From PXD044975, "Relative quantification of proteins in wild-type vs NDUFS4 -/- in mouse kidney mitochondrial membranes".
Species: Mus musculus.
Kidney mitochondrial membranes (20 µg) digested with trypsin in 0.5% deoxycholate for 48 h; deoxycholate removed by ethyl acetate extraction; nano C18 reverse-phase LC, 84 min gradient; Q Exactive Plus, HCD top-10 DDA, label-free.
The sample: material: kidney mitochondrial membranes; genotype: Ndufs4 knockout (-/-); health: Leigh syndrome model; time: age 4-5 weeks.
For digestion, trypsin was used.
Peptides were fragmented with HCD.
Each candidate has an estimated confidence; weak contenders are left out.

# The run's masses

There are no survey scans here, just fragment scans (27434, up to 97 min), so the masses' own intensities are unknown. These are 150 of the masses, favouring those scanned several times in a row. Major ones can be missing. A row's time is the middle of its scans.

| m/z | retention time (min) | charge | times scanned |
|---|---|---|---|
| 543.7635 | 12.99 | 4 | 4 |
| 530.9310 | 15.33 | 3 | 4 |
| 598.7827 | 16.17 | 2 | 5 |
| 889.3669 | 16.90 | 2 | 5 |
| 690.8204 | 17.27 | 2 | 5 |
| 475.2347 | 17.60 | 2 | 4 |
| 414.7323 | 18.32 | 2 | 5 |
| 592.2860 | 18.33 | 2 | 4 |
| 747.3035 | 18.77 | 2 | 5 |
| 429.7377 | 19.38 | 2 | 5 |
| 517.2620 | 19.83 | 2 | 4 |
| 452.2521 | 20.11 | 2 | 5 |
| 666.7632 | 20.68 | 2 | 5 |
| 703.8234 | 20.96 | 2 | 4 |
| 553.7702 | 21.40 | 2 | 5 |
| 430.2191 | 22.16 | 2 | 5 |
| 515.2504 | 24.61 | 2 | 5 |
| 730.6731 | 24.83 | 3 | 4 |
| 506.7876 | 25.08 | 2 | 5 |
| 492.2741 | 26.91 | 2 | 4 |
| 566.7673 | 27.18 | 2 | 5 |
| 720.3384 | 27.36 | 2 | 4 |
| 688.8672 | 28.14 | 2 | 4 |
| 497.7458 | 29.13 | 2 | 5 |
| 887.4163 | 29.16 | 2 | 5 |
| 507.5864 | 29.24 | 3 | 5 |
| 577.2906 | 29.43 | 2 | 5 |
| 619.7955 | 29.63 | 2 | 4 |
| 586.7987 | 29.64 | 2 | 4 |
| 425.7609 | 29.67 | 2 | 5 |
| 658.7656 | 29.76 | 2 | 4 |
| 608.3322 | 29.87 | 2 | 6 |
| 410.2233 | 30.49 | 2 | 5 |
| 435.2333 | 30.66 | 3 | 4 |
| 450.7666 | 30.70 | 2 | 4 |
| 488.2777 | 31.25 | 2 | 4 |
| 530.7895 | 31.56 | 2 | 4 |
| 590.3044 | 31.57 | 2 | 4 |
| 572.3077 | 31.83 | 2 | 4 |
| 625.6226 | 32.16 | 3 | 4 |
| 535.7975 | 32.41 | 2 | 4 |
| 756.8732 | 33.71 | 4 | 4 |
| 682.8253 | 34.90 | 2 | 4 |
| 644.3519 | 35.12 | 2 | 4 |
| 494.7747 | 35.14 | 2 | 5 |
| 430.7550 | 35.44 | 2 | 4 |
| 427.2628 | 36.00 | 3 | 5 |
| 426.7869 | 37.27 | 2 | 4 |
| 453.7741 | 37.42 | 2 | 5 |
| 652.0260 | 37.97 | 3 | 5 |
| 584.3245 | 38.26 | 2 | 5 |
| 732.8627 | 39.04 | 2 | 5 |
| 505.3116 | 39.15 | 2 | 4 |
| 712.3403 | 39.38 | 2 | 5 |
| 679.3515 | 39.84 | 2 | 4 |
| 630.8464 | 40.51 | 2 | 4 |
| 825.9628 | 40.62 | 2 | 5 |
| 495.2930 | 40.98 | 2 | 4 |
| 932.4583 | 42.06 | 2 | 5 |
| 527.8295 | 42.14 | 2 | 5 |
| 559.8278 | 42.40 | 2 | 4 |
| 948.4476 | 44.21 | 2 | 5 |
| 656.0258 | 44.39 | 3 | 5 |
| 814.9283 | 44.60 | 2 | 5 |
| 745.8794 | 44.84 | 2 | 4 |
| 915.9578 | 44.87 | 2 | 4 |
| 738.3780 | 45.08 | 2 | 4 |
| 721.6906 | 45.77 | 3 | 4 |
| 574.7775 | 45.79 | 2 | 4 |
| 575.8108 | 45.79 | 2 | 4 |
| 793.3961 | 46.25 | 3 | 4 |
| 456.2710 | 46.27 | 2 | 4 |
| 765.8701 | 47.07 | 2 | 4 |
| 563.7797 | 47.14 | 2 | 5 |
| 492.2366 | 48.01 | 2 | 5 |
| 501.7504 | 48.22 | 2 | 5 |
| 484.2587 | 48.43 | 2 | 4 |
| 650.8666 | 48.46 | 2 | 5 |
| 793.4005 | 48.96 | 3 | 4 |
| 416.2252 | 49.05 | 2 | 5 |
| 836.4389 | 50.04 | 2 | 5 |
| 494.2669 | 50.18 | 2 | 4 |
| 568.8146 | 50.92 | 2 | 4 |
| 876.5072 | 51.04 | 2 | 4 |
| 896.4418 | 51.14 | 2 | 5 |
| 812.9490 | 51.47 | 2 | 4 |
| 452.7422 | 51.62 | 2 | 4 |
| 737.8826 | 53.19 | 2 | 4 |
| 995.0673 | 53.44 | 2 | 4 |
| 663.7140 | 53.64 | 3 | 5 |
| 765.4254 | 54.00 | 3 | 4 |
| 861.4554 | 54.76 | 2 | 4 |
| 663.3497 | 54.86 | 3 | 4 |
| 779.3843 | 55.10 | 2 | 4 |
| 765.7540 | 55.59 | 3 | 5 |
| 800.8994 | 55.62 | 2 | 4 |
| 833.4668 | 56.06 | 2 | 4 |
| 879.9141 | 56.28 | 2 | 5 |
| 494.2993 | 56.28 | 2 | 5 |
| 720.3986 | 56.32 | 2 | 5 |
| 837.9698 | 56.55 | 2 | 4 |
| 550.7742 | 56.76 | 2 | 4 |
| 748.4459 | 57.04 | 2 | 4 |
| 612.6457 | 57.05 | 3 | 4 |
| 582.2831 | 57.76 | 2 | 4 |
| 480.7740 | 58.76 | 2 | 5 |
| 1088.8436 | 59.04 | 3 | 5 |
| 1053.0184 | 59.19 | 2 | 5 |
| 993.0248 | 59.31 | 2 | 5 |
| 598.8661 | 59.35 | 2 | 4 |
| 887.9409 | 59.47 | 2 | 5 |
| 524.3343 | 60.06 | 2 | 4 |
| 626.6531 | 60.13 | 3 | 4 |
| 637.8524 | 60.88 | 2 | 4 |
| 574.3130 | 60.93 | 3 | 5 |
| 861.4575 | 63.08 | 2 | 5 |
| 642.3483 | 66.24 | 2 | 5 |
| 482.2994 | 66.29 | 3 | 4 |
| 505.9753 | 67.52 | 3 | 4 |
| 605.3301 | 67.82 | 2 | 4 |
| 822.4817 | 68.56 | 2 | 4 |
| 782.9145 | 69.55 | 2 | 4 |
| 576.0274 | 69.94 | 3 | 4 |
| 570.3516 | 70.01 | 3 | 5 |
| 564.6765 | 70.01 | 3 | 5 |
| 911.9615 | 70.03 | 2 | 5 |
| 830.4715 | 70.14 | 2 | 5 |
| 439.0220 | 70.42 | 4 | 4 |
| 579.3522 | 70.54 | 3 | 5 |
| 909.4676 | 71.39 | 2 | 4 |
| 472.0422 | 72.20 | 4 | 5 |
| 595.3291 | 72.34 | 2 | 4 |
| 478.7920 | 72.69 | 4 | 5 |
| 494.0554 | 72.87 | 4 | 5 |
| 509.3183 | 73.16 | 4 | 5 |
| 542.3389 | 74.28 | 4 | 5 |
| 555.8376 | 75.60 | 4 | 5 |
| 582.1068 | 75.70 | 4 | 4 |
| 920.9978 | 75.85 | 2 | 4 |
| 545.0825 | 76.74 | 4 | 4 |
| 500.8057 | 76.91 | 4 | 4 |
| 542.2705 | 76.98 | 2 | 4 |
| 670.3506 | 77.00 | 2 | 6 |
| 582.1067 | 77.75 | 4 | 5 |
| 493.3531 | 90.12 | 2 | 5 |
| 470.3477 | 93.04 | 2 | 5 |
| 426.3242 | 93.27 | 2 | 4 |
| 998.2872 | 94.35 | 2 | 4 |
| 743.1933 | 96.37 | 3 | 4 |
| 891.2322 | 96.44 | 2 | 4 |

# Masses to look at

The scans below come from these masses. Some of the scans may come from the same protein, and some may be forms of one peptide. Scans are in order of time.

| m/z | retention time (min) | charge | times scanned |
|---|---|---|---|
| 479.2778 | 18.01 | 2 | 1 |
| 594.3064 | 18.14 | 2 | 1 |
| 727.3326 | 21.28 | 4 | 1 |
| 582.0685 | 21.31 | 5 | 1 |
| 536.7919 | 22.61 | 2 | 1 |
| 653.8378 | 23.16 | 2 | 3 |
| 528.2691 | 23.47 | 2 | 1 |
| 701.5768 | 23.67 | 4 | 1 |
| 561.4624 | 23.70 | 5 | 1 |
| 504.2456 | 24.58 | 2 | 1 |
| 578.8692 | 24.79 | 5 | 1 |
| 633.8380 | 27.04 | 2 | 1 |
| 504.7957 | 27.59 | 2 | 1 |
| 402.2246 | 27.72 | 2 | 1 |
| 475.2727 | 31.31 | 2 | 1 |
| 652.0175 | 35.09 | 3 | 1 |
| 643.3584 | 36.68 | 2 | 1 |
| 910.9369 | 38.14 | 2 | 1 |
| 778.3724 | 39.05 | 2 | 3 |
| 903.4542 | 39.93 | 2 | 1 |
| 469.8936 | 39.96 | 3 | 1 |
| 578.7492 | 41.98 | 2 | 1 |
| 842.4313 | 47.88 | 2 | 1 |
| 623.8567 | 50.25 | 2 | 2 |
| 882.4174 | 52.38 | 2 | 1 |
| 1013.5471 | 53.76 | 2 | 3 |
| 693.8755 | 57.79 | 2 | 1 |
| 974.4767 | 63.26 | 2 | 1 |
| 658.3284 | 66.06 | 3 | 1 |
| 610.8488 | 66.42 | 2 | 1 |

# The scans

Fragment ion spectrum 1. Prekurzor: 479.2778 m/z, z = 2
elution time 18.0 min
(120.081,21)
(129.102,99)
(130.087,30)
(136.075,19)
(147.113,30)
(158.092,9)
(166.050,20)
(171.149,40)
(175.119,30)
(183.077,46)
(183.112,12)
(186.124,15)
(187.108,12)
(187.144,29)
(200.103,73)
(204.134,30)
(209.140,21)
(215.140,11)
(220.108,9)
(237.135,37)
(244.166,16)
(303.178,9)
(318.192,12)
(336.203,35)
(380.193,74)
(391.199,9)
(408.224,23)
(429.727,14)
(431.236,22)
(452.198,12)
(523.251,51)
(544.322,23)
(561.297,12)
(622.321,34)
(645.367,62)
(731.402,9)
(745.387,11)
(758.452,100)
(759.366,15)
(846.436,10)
Peaks accounted for: y1 +R = 175.119 | y2 +Q = 303.178 | y3 +Q = 431.236 | y4 +L = 544.322 | y5 +T = 645.367 | y6 +L = 758.452 | b2 +AQ = 200.103 | y1-NH3 = 158.092 | b2-NH3 = 183.077
Match: AQLTLQQR, probability 0.99

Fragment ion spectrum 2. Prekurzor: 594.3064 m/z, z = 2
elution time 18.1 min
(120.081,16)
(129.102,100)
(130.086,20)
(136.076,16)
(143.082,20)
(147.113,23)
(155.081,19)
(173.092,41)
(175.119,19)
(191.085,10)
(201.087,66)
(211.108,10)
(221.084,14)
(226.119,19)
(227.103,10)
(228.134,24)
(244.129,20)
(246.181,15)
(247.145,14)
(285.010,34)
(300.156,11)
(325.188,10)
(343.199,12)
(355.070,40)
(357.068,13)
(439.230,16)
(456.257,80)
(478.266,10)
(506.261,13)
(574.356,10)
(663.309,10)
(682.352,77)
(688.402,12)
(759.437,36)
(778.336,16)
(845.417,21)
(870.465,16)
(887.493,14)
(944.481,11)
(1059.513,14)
Peaks accounted for: y1 +R = 175.119 | y4 +PPS = 456.257 | y6 +PE = 682.352 | y7 +Y = 845.417 | y8 +V = 944.481 | y9 +D = 1059.513 | b2 +KD = 244.129 | b3 +V = 343.199 | b4 +Y = 506.261 | y4-NH3 = 439.230 | b2-H2O = 226.119 | b2-NH3 = 227.103 | b3-H2O = 325.188 | a4 = 478.266 | immonium Y = 136.076
Match: KDVYPEPPSR, probability 0.99

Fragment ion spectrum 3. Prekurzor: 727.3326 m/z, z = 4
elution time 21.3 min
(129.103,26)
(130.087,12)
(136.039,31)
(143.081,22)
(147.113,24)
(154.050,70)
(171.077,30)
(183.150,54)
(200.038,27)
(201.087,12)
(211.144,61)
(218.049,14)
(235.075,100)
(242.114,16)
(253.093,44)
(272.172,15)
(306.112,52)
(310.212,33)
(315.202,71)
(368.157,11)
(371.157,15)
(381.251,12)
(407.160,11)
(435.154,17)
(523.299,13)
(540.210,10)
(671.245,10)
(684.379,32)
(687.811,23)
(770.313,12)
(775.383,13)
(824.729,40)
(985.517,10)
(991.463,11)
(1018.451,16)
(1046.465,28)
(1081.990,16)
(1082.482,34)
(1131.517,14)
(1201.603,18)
Peaks accounted for: y1 +K = 147.113 | y3 +PA = 315.202 | y5 +AH = 523.299 | y7 +HD = 775.383 | y9 +SE = 991.463 | y20 2+ = 1046.465 | y21 2+ +A = 1081.990 | y22 2+ +V = 1131.517 | y24 3+ +PL = 824.729 | b2 +SM(ox) = 235.075 | b3 +A = 306.112 | b4 +E = 435.154 | y1-H2O = 129.103 | y1-NH3 = 130.087 | b2-CH4SO = 171.077 | b3-CH4SO = 242.114 | b4-CH4SO = 371.157 | a4 = 407.160 | PLV internal = 310.212 | PLVA internal = 381.251 | y21 2+ M+1 = 1082.482
Match: SM(ox)AEPLVAGPDEKGETSAESEHDAHPAK, probability 0.90

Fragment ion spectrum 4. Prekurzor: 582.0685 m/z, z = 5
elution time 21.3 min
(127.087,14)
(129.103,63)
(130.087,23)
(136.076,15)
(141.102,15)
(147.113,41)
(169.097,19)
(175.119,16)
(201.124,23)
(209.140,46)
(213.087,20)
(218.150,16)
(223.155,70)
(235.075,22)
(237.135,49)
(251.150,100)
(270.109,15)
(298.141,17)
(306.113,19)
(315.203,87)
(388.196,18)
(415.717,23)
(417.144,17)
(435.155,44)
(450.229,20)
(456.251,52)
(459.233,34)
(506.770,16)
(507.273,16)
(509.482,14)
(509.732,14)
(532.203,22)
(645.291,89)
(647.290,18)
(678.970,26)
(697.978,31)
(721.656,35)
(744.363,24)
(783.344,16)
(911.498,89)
The same neutral mass as scan 3, at another charge and at about the same time. The peaks in common include that scan's b2, b3, b4, y1 and y3.
Peaks accounted for: y1 +K = 147.113 | y2 +A = 218.150 | y3 +P = 315.203 | y7 2+ = 388.196 | y15 2+ = 783.344 | y19 3+ = 678.970 | y20 3+ +G = 697.978 | y21 3+ +A = 721.656 | b2 +SM(ox) = 235.075 | b3 +A = 306.113 | b4 +E = 435.155 | b5 +P = 532.203 | b6 +L = 645.291 | b7 +V = 744.363 | y1-H2O = 129.103 | y1-NH3 = 130.087 | y2-NH3 = 201.124 | b4-H2O = 417.144 | PA-CO internal = 141.102 | PA internal = 169.097 | PD internal = 213.087 | GPD internal = 270.109 | AEP internal = 298.141
Match: SM(ox)AEPLVAGPDEKGETSAESEHDAHPAK, probability 0.90

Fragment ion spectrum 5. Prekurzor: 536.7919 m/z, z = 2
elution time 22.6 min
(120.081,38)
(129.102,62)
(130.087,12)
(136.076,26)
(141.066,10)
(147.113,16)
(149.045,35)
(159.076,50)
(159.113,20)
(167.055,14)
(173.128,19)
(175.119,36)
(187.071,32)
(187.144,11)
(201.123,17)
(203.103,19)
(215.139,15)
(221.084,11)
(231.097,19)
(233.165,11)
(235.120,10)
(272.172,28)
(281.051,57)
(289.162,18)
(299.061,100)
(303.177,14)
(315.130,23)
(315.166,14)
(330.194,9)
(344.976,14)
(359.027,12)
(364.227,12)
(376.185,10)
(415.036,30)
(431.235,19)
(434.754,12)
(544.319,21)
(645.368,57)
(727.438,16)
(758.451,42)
Relative to scan 1, this peptide measures about 115.03 Da heavier. Shared peaks include that scan's y1, y2, y3, y4, y5 and y6. Moved by the same mass: that scan's b2 to 315.130 (b3 here).
Peaks accounted for: y1 +R = 175.119 | y2 +Q = 303.177 | y3 +Q = 431.235 | y4 +L = 544.319 | y5 +T = 645.368 | y6 +L = 758.451 | b2 +DA = 187.071 | b3 +Q = 315.130 | y7-H2O 2+ = 434.754 | a2 = 159.076
Match: DAQLTLQQR, probability 0.99

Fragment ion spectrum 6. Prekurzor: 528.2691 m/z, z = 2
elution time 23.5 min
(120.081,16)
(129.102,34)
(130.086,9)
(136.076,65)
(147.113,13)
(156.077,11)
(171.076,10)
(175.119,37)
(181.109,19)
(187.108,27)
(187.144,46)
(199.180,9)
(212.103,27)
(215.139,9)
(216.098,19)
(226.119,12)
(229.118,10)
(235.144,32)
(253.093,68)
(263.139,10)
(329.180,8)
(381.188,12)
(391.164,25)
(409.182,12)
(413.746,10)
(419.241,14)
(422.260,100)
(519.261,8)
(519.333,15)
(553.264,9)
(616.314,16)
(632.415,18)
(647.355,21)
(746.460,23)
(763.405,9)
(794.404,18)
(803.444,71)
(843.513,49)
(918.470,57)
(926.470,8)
Peaks accounted for: y1 +R = 175.119 | y3 +MI = 419.241 | y5 +VE = 647.355 | y7 +GV = 803.444 | y8 +D = 918.470 | b2 +HD = 253.093 | b4 +GV = 409.182 | a4 = 381.188 | parent-H2O 2+ = 519.261
Match: HDGVVEMIR, probability 0.99

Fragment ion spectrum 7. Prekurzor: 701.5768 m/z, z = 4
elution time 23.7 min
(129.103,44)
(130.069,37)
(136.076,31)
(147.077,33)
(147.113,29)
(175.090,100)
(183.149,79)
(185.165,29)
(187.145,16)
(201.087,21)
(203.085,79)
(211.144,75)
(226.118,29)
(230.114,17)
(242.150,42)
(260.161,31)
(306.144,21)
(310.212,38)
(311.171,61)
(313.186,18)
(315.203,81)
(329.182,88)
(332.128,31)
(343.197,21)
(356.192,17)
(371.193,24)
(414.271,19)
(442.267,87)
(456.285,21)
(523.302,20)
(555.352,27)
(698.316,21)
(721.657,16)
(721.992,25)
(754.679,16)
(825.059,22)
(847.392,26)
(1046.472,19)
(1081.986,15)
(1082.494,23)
Relative to scan 3, the neutral mass is about 103.02 Da lighter. Shared peaks include that scan's y1, y3, y5, y20 2+ and y21 2+. Moved by the same mass: scan 3's b3 to 203.085 (b2 here), b4 to 332.128 (b3 here).
Peaks accounted for: y1 +K = 147.113 | y3 +PA = 315.203 | y5 +AH = 523.302 | y16 2+ = 847.392 | y20 2+ = 1046.472 | y21 2+ +A = 1081.986 | y21 3+ = 721.657 | y22 3+ +V = 754.679 | b2 +MA = 203.085 | b3 +E = 332.128 | y1-H2O = 129.103 | a2 = 175.090 | AGP internal = 226.118 | PLV internal = 310.212 | y21 3+ M+1 = 721.992 | y21 2+ M+1 = 1082.494
Match: MAEPLVAGPDEKGETSAESEHDAHPAK, probability 0.90

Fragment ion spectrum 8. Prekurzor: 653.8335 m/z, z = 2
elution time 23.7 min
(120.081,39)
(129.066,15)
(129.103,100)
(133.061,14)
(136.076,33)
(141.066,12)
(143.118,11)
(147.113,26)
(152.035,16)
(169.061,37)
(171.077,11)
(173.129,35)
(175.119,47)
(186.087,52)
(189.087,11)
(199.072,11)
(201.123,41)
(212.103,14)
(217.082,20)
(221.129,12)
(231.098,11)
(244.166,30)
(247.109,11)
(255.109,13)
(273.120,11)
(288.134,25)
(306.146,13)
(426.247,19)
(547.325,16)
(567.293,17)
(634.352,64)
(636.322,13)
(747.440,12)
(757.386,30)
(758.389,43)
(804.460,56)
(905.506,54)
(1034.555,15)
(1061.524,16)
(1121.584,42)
Peaks accounted for: y1 +R = 175.119 | y5 = 547.325 | y6 +S = 634.352 | y7 +I = 747.440 | y8 +G = 804.460 | y9 +T = 905.506 | y10 +E = 1034.555 | y11 +S = 1121.584 | b2 +GQ = 186.087 | b3 +S = 273.120 | b2-NH3 = 169.061 | b3-H2O = 255.109
Match: GQSETGISSATLR, probability 0.99

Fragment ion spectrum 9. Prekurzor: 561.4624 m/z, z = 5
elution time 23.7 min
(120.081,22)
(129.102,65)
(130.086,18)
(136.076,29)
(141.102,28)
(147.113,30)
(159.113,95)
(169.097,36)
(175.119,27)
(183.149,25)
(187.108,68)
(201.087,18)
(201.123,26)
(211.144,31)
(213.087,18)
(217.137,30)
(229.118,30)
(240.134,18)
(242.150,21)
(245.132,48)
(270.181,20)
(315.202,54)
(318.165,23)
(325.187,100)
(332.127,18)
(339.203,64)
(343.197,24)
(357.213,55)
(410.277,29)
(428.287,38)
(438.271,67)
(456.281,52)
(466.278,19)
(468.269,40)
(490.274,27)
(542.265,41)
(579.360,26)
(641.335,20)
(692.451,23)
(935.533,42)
Same neutral mass as scan 7, in a different charge state and at about the same time. Recurring here: that scan's b3, y1 and y3.
Peaks accounted for: y1 +K = 147.113 | y3 +PA = 315.202 | b3 +MAE = 332.127 | b5 +PL = 542.265 | b6 +V = 641.335 | y1-H2O = 129.102 | y1-NH3 = 130.086 | y2-NH3 = 201.123
Match: MAEPLVAGPDEKGETSAESEHDAHPAK, probability 0.60

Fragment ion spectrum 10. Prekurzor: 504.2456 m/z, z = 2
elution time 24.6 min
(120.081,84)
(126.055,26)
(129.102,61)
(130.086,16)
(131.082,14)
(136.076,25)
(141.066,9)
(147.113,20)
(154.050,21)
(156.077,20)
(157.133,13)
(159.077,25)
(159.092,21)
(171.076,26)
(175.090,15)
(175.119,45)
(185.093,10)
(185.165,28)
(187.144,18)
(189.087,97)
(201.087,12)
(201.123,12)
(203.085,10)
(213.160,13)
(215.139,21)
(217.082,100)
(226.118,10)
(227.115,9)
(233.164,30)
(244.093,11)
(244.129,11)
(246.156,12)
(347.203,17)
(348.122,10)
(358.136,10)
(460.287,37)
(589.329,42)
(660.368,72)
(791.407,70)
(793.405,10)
Peaks accounted for: y1 +R = 175.119 | y2 +A = 246.156 | y3 +T = 347.203 | y4 +L = 460.287 | y5 +E = 589.329 | y6 +A = 660.368 | y7 +M = 791.407 | b2 +SE = 217.082 | b3 +M = 348.122 | a2 = 189.087 | MA-CO internal = 175.090 | LT-CO internal = 187.144 | AE internal = 201.087 | MA internal = 203.085 | LT internal = 215.139
Match: SEMAELTAR, probability 0.99

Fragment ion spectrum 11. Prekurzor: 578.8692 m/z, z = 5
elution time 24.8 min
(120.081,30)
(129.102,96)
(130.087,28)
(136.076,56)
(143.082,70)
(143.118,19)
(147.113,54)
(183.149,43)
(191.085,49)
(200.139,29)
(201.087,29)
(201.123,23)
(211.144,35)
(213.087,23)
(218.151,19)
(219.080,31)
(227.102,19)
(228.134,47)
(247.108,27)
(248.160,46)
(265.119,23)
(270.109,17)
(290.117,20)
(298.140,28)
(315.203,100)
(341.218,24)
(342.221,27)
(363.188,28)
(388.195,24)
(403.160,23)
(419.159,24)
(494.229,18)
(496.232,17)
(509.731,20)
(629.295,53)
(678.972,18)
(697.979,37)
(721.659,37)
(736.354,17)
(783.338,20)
Compared with scan 3, the neutral mass is about 15.99 Da lighter. Recurring here: that scan's y1 and y3. Shifted by that mass: that scan's b2 to 219.080, b3 to 290.117, b4 to 419.159.
Peaks accounted for: y1 +K = 147.113 | y2 +A = 218.151 | y3 +P = 315.203 | y7 2+ = 388.195 | y9 2+ +SE = 496.232 | y15 2+ = 783.338 | y19 3+ = 678.972 | y20 3+ +G = 697.979 | y21 3+ +A = 721.659 | b2 +SM = 219.080 | b3 +A = 290.117 | b4 +E = 419.159 | b6 +PL = 629.295 | y1-H2O = 129.102 | y1-NH3 = 130.087 | y2-H2O = 200.139 | y2-NH3 = 201.123 | a2 = 191.085 | PL-CO internal = 183.149 | AE internal = 201.087 | PL internal = 211.144 | PD internal = 213.087 | EP internal = 227.102 | VAG internal = 228.134 | GPD internal = 270.109 | AEP internal = 298.140 | LVAG internal = 341.218
Match: SMAEPLVAGPDEKGETSAESEHDAHPAK, probability 0.90

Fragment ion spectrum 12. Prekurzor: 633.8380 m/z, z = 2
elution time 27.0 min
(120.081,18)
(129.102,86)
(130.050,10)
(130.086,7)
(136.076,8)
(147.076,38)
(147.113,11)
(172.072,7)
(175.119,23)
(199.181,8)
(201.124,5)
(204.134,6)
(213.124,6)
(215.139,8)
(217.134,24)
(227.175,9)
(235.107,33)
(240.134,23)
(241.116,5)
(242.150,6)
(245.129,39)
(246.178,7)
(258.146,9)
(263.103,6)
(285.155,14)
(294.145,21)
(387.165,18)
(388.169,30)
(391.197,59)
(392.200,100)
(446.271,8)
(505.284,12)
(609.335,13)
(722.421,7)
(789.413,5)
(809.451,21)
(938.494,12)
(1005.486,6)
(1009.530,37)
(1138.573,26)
Peaks accounted for: y1 +R = 175.119 | y4 +SLA = 446.271 | y5 +Y = 609.335 | y6 +I = 722.421 | y7 +S = 809.451 | y8 +E = 938.494 | y9 +A = 1009.530 | y10 +E = 1138.573 | b2 +KE = 258.146 | b2-H2O = 240.134 | b2-NH3 = 241.116 | immonium Y = 136.076
Match: KEAESIYSLAR, probability 0.99

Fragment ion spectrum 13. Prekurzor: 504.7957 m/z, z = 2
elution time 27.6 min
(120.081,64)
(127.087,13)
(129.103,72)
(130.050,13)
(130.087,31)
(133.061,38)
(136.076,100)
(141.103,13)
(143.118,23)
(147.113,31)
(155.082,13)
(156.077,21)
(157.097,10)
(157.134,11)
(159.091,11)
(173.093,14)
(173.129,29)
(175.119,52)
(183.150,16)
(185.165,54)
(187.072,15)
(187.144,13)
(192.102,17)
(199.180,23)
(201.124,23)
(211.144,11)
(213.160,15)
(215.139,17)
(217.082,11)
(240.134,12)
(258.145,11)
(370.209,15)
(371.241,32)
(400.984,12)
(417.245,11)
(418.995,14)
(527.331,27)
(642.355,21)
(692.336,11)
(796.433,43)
Peaks accounted for: y1 +R = 175.119 | y3 +PV = 371.241 | y5 +GV = 527.331 | y6 +D = 642.355 | y7 2+ +P = 370.209 | y8 +G = 796.433 | b2 +LV = 213.160 | a2 = 185.165
Match: LVGPDGVPVR, probability 0.99

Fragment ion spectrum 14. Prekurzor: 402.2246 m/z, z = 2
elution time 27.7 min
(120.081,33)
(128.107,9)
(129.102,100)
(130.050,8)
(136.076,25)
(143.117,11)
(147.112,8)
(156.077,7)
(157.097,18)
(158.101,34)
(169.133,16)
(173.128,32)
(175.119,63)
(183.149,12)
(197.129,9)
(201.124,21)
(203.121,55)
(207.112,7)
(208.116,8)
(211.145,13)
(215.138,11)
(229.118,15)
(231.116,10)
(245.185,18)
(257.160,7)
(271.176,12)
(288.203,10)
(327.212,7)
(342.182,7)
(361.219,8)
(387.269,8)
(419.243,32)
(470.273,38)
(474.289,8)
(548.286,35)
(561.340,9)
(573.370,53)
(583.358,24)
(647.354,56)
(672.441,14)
Relative to scan 6, the neutral mass is about 252.09 Da lighter. The peaks in common include that scan's y1, y3 and y5. Shifted by that mass: scan 6's b4 to 157.097 (b2 here).
Peaks accounted for: y1 +R = 175.119 | y2 +I = 288.203 | y3 +M = 419.243 | y4 +E = 548.286 | y5 +V = 647.354 | b2 +GV = 157.097 | y2-NH3 = 271.176 | a2 = 129.102
Match: GVVEMIR, probability 0.99

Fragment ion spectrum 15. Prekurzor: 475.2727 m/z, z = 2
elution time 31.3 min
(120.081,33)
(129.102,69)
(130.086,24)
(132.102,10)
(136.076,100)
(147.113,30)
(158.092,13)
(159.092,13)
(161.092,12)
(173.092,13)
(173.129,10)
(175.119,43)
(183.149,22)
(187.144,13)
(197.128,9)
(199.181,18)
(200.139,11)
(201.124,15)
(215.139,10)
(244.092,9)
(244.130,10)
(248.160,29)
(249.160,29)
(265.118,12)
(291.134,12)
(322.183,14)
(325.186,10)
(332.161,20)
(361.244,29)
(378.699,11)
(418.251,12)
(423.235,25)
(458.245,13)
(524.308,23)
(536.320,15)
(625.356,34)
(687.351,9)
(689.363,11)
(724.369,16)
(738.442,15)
Peaks accounted for: y1 +K = 147.113 | y2 +T = 248.160 | y3 +L = 361.244 | y4 +Y = 524.308 | y5 +T = 625.356 | y6 +I = 738.442 | y7 2+ +P = 418.251 | b3 +NPI = 325.186 | y1-H2O = 129.102 | y1-NH3 = 130.086 | immonium Y = 136.076
Match: NPITYLTK, probability 0.99

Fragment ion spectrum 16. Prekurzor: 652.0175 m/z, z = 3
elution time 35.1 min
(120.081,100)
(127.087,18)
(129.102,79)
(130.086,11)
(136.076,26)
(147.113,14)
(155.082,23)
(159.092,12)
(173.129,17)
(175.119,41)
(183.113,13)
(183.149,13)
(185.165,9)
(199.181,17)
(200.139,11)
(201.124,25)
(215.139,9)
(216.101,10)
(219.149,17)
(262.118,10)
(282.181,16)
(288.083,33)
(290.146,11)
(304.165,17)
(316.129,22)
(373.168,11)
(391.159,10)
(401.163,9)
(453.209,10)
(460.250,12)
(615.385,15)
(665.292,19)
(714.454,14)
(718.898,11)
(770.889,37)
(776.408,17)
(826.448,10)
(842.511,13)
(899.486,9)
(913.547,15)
Peaks accounted for: y1 +R = 175.119 | y5 = 615.385 | y6 +V = 714.454 | y7 +Q = 842.511 | y8 +A = 913.547 | y12 2+ = 718.898 | y13 2+ +D = 776.408 | y15 2+ +FV = 899.486 | b3 +GVF = 304.165 | a2 = 129.102 | immonium F = 120.081
Match: GVFVDKEEHAQVVELVR, probability 0.99

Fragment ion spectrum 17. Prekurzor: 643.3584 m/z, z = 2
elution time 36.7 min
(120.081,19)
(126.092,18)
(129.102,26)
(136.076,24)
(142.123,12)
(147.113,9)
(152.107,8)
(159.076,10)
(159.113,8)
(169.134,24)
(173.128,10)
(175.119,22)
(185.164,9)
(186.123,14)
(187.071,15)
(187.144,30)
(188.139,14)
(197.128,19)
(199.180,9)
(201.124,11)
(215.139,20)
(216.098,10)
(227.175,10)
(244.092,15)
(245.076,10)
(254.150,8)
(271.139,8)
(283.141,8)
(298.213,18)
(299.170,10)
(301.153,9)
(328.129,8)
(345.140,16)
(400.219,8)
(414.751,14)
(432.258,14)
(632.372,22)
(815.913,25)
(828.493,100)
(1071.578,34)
Peaks accounted for: y1 +R = 175.119 | y4 +GSL = 432.258 | y6 +SL = 632.372 | y8 +PV = 828.493 | y8 2+ = 414.751 | y11 +GGE = 1071.578 | b2 +LT = 215.139 | b2-H2O = 197.128 | b3-H2O = 254.150 | a2 = 187.144 | TG internal = 159.076 | SL-CO internal = 173.128 | GE internal = 187.071 | SL internal = 201.124 | TGG internal = 216.098 | GGE internal = 244.092 | TGGE internal = 345.140
Match: LTGGEPVSLGSLR, probability 0.85

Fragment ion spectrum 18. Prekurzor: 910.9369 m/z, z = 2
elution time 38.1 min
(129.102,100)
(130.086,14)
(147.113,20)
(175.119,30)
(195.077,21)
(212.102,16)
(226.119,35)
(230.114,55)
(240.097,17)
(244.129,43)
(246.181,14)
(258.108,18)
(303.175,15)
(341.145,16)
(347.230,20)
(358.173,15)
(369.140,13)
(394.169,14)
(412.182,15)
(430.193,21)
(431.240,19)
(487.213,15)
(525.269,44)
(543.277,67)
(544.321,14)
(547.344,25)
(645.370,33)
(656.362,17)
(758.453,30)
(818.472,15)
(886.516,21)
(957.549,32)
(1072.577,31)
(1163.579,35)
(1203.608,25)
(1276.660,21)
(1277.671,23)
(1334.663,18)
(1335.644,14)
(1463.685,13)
Against scan 5, this peptide measures about 748.29 Da heavier. Shared peaks include that scan's y1, y2, y3, y4, y5 and y6.
Peaks accounted for: y1 +R = 175.119 | y2 +Q = 303.175 | y3 +Q = 431.240 | y4 +L = 544.321 | y5 +T = 645.370 | y6 +L = 758.453 | y7 +Q = 886.516 | y8 +A = 957.549 | y9 +D = 1072.577 | y10 +M = 1203.608 | y11 +M = 1334.663 | y12 +E = 1463.685 | b2 +TQ = 230.114 | b3 +Q = 358.173 | b4 +E = 487.213 | b2-H2O = 212.102 | b3-NH3 = 341.145
Match: TQQEMMDAQLTLQQR, probability 0.99

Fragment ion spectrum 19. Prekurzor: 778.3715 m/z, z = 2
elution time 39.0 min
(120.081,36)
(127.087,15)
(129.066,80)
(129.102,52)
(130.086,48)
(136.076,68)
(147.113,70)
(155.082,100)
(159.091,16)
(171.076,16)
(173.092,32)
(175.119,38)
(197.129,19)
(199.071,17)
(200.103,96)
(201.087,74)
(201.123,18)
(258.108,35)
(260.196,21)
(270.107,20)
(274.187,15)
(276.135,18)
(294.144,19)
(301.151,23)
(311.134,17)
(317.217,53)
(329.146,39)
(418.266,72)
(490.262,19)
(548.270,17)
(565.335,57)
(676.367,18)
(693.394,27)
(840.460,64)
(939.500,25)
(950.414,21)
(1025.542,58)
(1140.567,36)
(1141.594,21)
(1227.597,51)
Peaks accounted for: y1 +K = 147.113 | y2 +I = 260.196 | y3 +G = 317.217 | y4 +T = 418.266 | y5 +F = 565.335 | y6 +Q = 693.394 | y7 +F = 840.460 | y9 +GQ = 1025.542 | y10 +D = 1140.567 | y11 +S = 1227.597 | b2 +AG = 129.066 | b3 +A = 200.103 | b4 +E = 329.146 | y1-H2O = 129.102 | y1-NH3 = 130.086 | y6-NH3 = 676.367 | b4-H2O = 311.134 | a4 = 301.151 | AE-CO internal = 173.092 | AE internal = 201.087 | GAE internal = 258.108 | QF internal = 276.135 | immonium F = 120.081
Match: AGAESDGQFQFTGIK, probability 0.99

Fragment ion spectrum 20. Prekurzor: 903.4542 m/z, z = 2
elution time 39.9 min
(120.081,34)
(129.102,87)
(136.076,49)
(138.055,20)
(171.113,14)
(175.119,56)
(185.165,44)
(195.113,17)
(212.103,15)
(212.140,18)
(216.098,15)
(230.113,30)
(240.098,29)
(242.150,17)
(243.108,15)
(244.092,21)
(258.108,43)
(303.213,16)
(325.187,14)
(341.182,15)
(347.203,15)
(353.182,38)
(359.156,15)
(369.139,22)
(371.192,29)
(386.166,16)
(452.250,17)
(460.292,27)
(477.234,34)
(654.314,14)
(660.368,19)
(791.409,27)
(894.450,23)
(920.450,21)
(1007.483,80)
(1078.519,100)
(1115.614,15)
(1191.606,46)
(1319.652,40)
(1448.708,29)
Compared with scan 10, this peptide measures about 798.42 Da heavier. Shared peaks include scan 10's y1, y3, y4, y6 and y7.
Peaks accounted for: y1 +R = 175.119 | y3 +TA = 347.203 | y4 +L = 460.292 | y6 +AE = 660.368 | y7 +M = 791.409 | y8 +E = 920.450 | y9 +S = 1007.483 | y10 +A = 1078.519 | y11 +L = 1191.606 | y12 +Q = 1319.652 | y13 +E = 1448.708 | b2-H2O = 212.140 | b3-NH3 = 341.182 | parent-H2O 2+ = 894.450 | TQ-H2O internal = 212.103 | TQ internal = 230.113 | QE-H2O internal = 240.098 | QL internal = 242.150 | QE internal = 258.108 | EQL-H2O internal = 353.182 | TQE internal = 359.156 | EQL internal = 371.192 | QEQ internal = 386.166
Match: KTQEQLASEMAELTAR, probability 0.99

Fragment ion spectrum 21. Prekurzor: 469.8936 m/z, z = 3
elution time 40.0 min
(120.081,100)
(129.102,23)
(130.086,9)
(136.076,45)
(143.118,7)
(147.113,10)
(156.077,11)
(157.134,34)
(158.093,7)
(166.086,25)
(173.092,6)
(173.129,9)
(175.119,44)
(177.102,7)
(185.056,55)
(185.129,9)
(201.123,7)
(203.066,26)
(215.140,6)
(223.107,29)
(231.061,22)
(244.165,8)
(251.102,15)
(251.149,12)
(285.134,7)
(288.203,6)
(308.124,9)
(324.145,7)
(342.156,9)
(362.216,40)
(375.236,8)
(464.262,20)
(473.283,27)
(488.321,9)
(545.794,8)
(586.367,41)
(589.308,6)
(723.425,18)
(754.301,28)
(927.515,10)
Peaks accounted for: y1 +R = 175.119 | y2 +I = 288.203 | y4 +NA = 473.283 | y5 +L = 586.367 | y6 +H = 723.425 | y6 2+ = 362.216 | y8 +GF = 927.515 | y8 2+ = 464.262 | y9 2+ +Y = 545.794 | y10 2+ +S = 589.308 | b2 +DD = 231.061 | y1-NH3 = 158.093 | a2 = 203.066 | AI-CO internal = 157.134 | AI internal = 185.129 | SY-CO internal = 223.107 | SY internal = 251.102 | HL internal = 251.149 | FH internal = 285.134 | SYG internal = 308.124 | GFH internal = 342.156 | immonium F = 120.081 | immonium Y = 136.076
Match: DDSYGFHLNAIR, probability 0.99

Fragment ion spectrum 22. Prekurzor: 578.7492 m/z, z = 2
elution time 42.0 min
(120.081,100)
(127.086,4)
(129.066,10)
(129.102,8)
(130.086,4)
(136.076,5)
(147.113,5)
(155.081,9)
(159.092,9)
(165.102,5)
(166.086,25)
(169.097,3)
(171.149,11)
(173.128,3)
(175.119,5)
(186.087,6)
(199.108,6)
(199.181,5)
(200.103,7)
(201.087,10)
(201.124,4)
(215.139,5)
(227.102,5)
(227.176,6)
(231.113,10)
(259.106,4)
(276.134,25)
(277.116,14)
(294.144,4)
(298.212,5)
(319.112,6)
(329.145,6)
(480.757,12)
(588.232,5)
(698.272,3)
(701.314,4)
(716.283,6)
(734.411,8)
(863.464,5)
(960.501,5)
Relative to scan 19, the neutral mass is about 399.24 Da lighter. Shared peaks include scan 19's b2, b3 and b4. Moved by the same mass: scan 19's y5 to 166.086 (y1 here), y6 to 294.144 (y2 here).
Peaks accounted for: y1 +F = 166.086 | y2 +Q = 294.144 | b2 +AG = 129.066 | b3 +A = 200.103 | b4 +E = 329.145 | b7 +SDG = 588.232 | b8 +Q = 716.283 | y2-H2O = 276.134 | y2-NH3 = 277.116 | b8-H2O = 698.272 | GQ internal = 186.087 | AE internal = 201.087 | immonium F = 120.081
Match: AGAESDGQFQF, probability 0.99

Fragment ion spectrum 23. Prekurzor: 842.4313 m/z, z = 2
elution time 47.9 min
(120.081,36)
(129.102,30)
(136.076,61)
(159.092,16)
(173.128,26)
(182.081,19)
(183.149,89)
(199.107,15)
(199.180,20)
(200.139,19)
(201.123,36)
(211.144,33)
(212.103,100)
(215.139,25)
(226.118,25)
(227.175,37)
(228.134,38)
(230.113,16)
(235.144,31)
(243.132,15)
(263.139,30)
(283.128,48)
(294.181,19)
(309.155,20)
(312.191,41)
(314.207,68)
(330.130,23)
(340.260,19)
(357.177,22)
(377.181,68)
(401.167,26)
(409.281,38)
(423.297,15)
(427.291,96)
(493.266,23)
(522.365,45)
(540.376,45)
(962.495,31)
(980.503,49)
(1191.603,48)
Peaks accounted for: y1 +Y = 182.081 | y2 +T = 283.128 | y4 +PI = 493.266 | b2 +TP = 199.107 | b10 = 980.503 | b12 +PN = 1191.603 | b10-H2O = 962.495 | PIT-H2O internal = 294.181 | PNP internal = 309.155 | PIT internal = 312.191 | immonium Y = 136.076
Match: TPAPSPQTSLPNPITY, probability 0.85

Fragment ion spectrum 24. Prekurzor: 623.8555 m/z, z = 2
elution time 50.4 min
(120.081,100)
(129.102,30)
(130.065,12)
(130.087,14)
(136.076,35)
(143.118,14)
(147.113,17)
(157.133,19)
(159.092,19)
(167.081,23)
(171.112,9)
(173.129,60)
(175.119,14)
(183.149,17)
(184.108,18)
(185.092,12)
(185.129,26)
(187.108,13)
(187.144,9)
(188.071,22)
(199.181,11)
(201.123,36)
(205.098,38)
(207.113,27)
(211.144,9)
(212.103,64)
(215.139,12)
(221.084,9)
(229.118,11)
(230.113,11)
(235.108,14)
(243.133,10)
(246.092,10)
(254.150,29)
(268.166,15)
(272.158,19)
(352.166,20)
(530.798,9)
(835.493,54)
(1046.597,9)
Peaks accounted for: y1 +K = 147.113 | y7 = 835.493 | y9 +PN = 1046.597 | b2 +SL = 201.123 | y1-H2O = 129.102 | y1-NH3 = 130.087 | a2 = 173.129 | immonium Y = 136.076
Match: SLPNPITYLTK, probability 0.60

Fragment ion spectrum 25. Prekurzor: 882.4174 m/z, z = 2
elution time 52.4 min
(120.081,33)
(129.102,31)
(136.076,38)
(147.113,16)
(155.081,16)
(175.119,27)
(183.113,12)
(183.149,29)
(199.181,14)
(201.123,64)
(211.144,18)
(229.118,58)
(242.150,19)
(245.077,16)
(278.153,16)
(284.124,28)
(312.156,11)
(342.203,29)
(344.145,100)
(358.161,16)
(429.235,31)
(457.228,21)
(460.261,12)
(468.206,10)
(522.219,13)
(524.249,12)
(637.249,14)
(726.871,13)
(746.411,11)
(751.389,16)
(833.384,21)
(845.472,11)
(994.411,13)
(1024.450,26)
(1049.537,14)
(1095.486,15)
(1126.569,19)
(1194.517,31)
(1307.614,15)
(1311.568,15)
Peaks accounted for: y1 +K = 147.113 | y2 +M = 278.153 | y4 +ED = 522.219 | y5 +D = 637.249 | y8 +EEV = 994.411 | y10 +SL = 1194.517 | y11 +I = 1307.614 | b2 +VE = 229.118 | b3 +D = 344.145 | b4 +I = 457.228 | y1-H2O = 129.102 | a2 = 201.123 | a4 = 429.235 | DII internal = 342.203 | EDI internal = 358.161
Match: VEDIISLEEVDEDMK, probability 0.99

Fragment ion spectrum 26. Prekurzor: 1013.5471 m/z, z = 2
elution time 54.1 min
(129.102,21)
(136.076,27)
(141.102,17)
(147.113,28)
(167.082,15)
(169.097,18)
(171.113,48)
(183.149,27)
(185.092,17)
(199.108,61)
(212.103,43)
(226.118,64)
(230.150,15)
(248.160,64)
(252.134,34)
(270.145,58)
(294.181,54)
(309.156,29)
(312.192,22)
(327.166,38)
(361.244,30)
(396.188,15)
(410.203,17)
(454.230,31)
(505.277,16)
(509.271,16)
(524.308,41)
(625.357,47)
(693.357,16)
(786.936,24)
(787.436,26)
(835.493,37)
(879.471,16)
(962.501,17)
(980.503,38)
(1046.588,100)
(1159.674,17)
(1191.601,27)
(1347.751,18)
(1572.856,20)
Against scan 23, this peptide measures about 342.23 Da heavier. The peaks in common include scan 23's b2, b10 and b12. Shifted by that mass: that scan's y1 to 524.308 (y4 here), y2 to 625.357 (y5 here), y4 to 835.493 (y7 here).
Peaks accounted for: y1 +K = 147.113 | y2 +T = 248.160 | y3 +L = 361.244 | y4 +Y = 524.308 | y5 +T = 625.357 | y7 +PI = 835.493 | y9 +PN = 1046.588 | y10 +L = 1159.674 | y12 +TS = 1347.751 | y14 +PQ = 1572.856 | y14 2+ = 786.936 | b2 +TP = 199.108 | b3 +A = 270.145 | b5 +PS = 454.230 | b10 = 980.503 | b12 +PN = 1191.601 | y1-H2O = 129.102 | y2-H2O = 230.150 | b3-H2O = 252.134 | b10-H2O = 962.501 | a2 = 171.113 | PA-CO internal = 141.102 | PS-H2O internal = 167.082 | PA internal = 169.097 | PS internal = 185.092 | PN internal = 212.103 | PQ internal = 226.118 | PIT-H2O internal = 294.181 | PNP internal = 309.156 | PIT internal = 312.192 | PQT internal = 327.166 | PSPQ internal = 410.203 | immonium Y = 136.076 | y14 2+ M+1 = 787.436
Match: TPAPSPQTSLPNPITYLTK, probability 0.99

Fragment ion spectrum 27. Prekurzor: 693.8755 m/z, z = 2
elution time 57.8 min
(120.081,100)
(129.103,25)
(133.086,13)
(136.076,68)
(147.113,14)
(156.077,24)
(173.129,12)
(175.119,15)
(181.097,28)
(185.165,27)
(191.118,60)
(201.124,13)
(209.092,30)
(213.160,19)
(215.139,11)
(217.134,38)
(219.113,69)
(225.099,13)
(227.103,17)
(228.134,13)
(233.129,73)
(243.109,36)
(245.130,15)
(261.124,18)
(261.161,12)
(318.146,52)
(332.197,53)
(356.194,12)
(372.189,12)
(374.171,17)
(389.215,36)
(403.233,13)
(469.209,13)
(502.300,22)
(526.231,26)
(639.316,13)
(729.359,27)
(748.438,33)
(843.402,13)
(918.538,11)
Peaks accounted for: y1 +H = 156.077 | y2 +S = 243.109 | y3 +L = 356.194 | y6 +PEF = 729.359 | y7 +N = 843.402 | b2 +AF = 219.113 | b3 +I = 332.197 | y2-H2O = 225.099 | a2 = 191.118 | PEF internal = 374.171 | immonium F = 120.081
Match: AFIVLNPEFLSH, probability 0.99

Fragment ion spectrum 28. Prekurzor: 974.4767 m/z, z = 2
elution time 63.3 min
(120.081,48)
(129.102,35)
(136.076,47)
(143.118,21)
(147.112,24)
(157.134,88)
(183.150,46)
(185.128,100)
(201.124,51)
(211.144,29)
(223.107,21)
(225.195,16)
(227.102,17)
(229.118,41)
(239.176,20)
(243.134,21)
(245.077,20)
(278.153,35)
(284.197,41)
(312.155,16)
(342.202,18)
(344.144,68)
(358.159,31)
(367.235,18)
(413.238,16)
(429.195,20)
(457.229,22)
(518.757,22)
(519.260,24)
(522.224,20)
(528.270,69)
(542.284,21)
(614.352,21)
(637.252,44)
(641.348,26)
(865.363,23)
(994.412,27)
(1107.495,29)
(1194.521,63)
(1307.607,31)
Compared with scan 25, this peptide measures about 184.12 Da heavier. The peaks in common include that scan's y1, y2, y4, y5, y8, y10 and y11. Moved by the same mass: scan 25's b2 to 413.238 (b4 here), b3 to 528.270 (b5 here), b4 to 641.348 (b6 here).
Peaks accounted for: y1 +K = 147.112 | y2 +M = 278.153 | y4 +ED = 522.224 | y5 +D = 637.252 | y7 +EV = 865.363 | y8 +E = 994.412 | y9 +L = 1107.495 | y10 +S = 1194.521 | y11 +I = 1307.607 | b2 +AL = 185.128 | b3 +V = 284.197 | b4 +E = 413.238 | b5 +D = 528.270 | b6 +I = 641.348 | y1-H2O = 129.102 | a2 = 157.134 | IS internal = 201.124 | VE internal = 229.118 | LE internal = 243.134 | ED internal = 245.077 | LVE internal = 342.202 | VED internal = 344.144 | EDI internal = 358.159 | LVED internal = 457.229
Match: ALVEDIISLEEVDEDMK, probability 0.99

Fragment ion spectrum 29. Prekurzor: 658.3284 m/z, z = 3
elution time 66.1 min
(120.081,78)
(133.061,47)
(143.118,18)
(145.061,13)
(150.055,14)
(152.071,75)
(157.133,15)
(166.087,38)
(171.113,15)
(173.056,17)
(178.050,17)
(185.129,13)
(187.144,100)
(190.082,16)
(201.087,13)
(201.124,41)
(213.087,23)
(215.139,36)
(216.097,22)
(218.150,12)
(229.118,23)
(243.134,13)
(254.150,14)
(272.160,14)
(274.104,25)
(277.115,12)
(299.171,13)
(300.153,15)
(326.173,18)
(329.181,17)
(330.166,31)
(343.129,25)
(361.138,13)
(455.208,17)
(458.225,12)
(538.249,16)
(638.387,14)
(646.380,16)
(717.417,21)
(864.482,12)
Peaks accounted for: y1 +N = 133.061 | y2 +G = 190.082 | y3 +S = 277.115 | b2 +TI = 215.139 | b3 +D = 330.166 | y2-NH3 = 173.056 | a2 = 187.144 | PDI internal = 326.173 | LSQ internal = 329.181
Match: TIDIEPDIETLLSQQSGN, probability 0.35

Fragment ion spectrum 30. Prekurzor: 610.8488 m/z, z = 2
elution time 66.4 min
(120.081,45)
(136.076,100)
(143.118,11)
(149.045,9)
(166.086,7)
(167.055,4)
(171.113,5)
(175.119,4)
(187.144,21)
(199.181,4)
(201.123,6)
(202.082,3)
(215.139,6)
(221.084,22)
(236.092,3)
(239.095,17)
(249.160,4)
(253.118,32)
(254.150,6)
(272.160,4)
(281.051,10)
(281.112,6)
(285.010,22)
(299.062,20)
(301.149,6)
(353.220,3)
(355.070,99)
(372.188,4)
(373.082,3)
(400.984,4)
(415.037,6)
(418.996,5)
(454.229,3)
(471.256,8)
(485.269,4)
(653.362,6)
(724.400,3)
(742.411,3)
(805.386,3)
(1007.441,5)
Peaks accounted for: y2 +YA = 253.118 | b2 +AV = 171.113 | b4 +SN = 372.188 | b5 +V = 471.256 | b8 +IAS = 742.411 | b5-NH3 = 454.229 | b8-H2O = 724.400 | a2 = 143.118 | IAS-H2O internal = 254.150 | IAS internal = 272.160 | VSN internal = 301.149 | immonium Y = 136.076
Match: AVSNVIASLIYA, probability 0.85

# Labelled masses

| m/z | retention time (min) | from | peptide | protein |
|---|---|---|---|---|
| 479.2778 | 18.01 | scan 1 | AQLTLQQR | Ndufb7 |
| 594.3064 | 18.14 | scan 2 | KDVYPEPPSR | Ndufb10 |
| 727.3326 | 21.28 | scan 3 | SM(ox)AEPLVAGPDEKGETSAESEHDAHPAK | Pdzk1 |
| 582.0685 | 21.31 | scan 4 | SM(ox)AEPLVAGPDEKGETSAESEHDAHPAK | Pdzk1 |
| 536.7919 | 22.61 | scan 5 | DAQLTLQQR | Ndufb7 |
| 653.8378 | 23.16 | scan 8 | GQSETGISSATLR | Acsm1 |
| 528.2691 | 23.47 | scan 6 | HDGVVEMIR | Pdzk1 |
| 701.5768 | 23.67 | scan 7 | MAEPLVAGPDEKGETSAESEHDAHPAK | Pdzk1 |
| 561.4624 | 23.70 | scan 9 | MAEPLVAGPDEKGETSAESEHDAHPAK (uncertain) | Pdzk1, if the peptide is right |
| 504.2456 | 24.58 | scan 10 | SEMAELTAR | Msn |
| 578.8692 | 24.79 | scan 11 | SMAEPLVAGPDEKGETSAESEHDAHPAK | Pdzk1 |
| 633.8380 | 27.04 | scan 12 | KEAESIYSLAR | Pdzk1 |
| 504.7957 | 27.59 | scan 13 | LVGPDGVPVR | Gpx1 |
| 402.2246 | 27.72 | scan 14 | GVVEMIR | Pdzk1 |
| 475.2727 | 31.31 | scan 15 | NPITYLTK | Ndufb10 |
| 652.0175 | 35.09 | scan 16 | GVFVDKEEHAQVVELVR | Pdzk1 |
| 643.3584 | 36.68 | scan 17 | LTGGEPVSLGSLR | Gpx1 |
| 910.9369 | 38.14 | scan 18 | TQQEMMDAQLTLQQR | Ndufb7 |
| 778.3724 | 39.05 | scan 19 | AGAESDGQFQFTGIK | Atp5mk |
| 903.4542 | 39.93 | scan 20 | KTQEQLASEMAELTAR | Msn |
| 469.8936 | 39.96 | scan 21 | DDSYGFHLNAIR | Pdzk1 |
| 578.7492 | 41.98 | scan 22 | AGAESDGQFQF | Atp5mk |
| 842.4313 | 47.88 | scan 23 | TPAPSPQTSLPNPITY | Ndufb10 |
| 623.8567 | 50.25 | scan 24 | SLPNPITYLTK (uncertain) | Ndufb10, if the peptide is right |
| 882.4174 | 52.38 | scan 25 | VEDIISLEEVDEDMK | Mrrf |
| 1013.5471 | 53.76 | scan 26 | TPAPSPQTSLPNPITYLTK | Ndufb10 |
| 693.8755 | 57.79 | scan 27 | AFIVLNPEFLSH | Acsm1 |
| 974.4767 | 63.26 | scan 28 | ALVEDIISLEEVDEDMK | Mrrf |
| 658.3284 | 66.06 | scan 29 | TIDIEPDIETLLSQQSGN (only a guess) | Gpx1, if the peptide is right |
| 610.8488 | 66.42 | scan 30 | AVSNVIASLIYA | Cyp2d26 |

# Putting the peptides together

- Scans 1, 5 and 18: 3 peptides of NADH dehydrogenase [ubiquinone] 1 beta subcomplex subunit 7 (Ndufb7, Q9CR61). These scans cover residues 42-56 of its 137 residues.
- Scans 2, 15, 23 and 26: 4 peptides of NADH dehydrogenase [ubiquinone] 1 beta subcomplex subunit 10 (Ndufb10, Q9DCS9). These scans cover residues 7-35 of its 176 residues. Scan 24 may belong here too.
- Scans 3, 4, 6, 7, 11, 12, 14, 16 and 21: 7 peptides of Na(+)/H(+) exchange regulatory cofactor NHE-RF3 (Pdzk1, Q9JIL4). These scans cover residues 60-76, 301-309, 322-332, 385-396 and 473-500 of its 519 residues. Scan 9 may belong here too.
- Scans 8 and 27: 2 peptides of Acyl-coenzyme A synthetase ACSM1, mitochondrial (Acsm1, Q91VA0). These scans cover residues 364-376 and 509-520 of its 573 residues.
- Scans 10 and 20: 2 peptides of Moesin (Msn, P26041). These scans cover residues 412-427 of its 577 residues.
- Scans 13 and 17: 2 peptides of Glutathione peroxidase 1 (Gpx1, P11352). These scans cover residues 22-34 and 166-175 of its 201 residues. Scan 29 may belong here too.
- Scans 19 and 22: 2 peptides of ATP synthase F(0) complex subunit k, mitochondrial (Atp5mk, Q78IK2). These scans cover residues 2-16 of its 58 residues.
- Scans 25 and 28: 2 peptides of Ribosome-recycling factor, mitochondrial (Mrrf, Q9D6S7). These scans cover residues 77-93 of its 262 residues.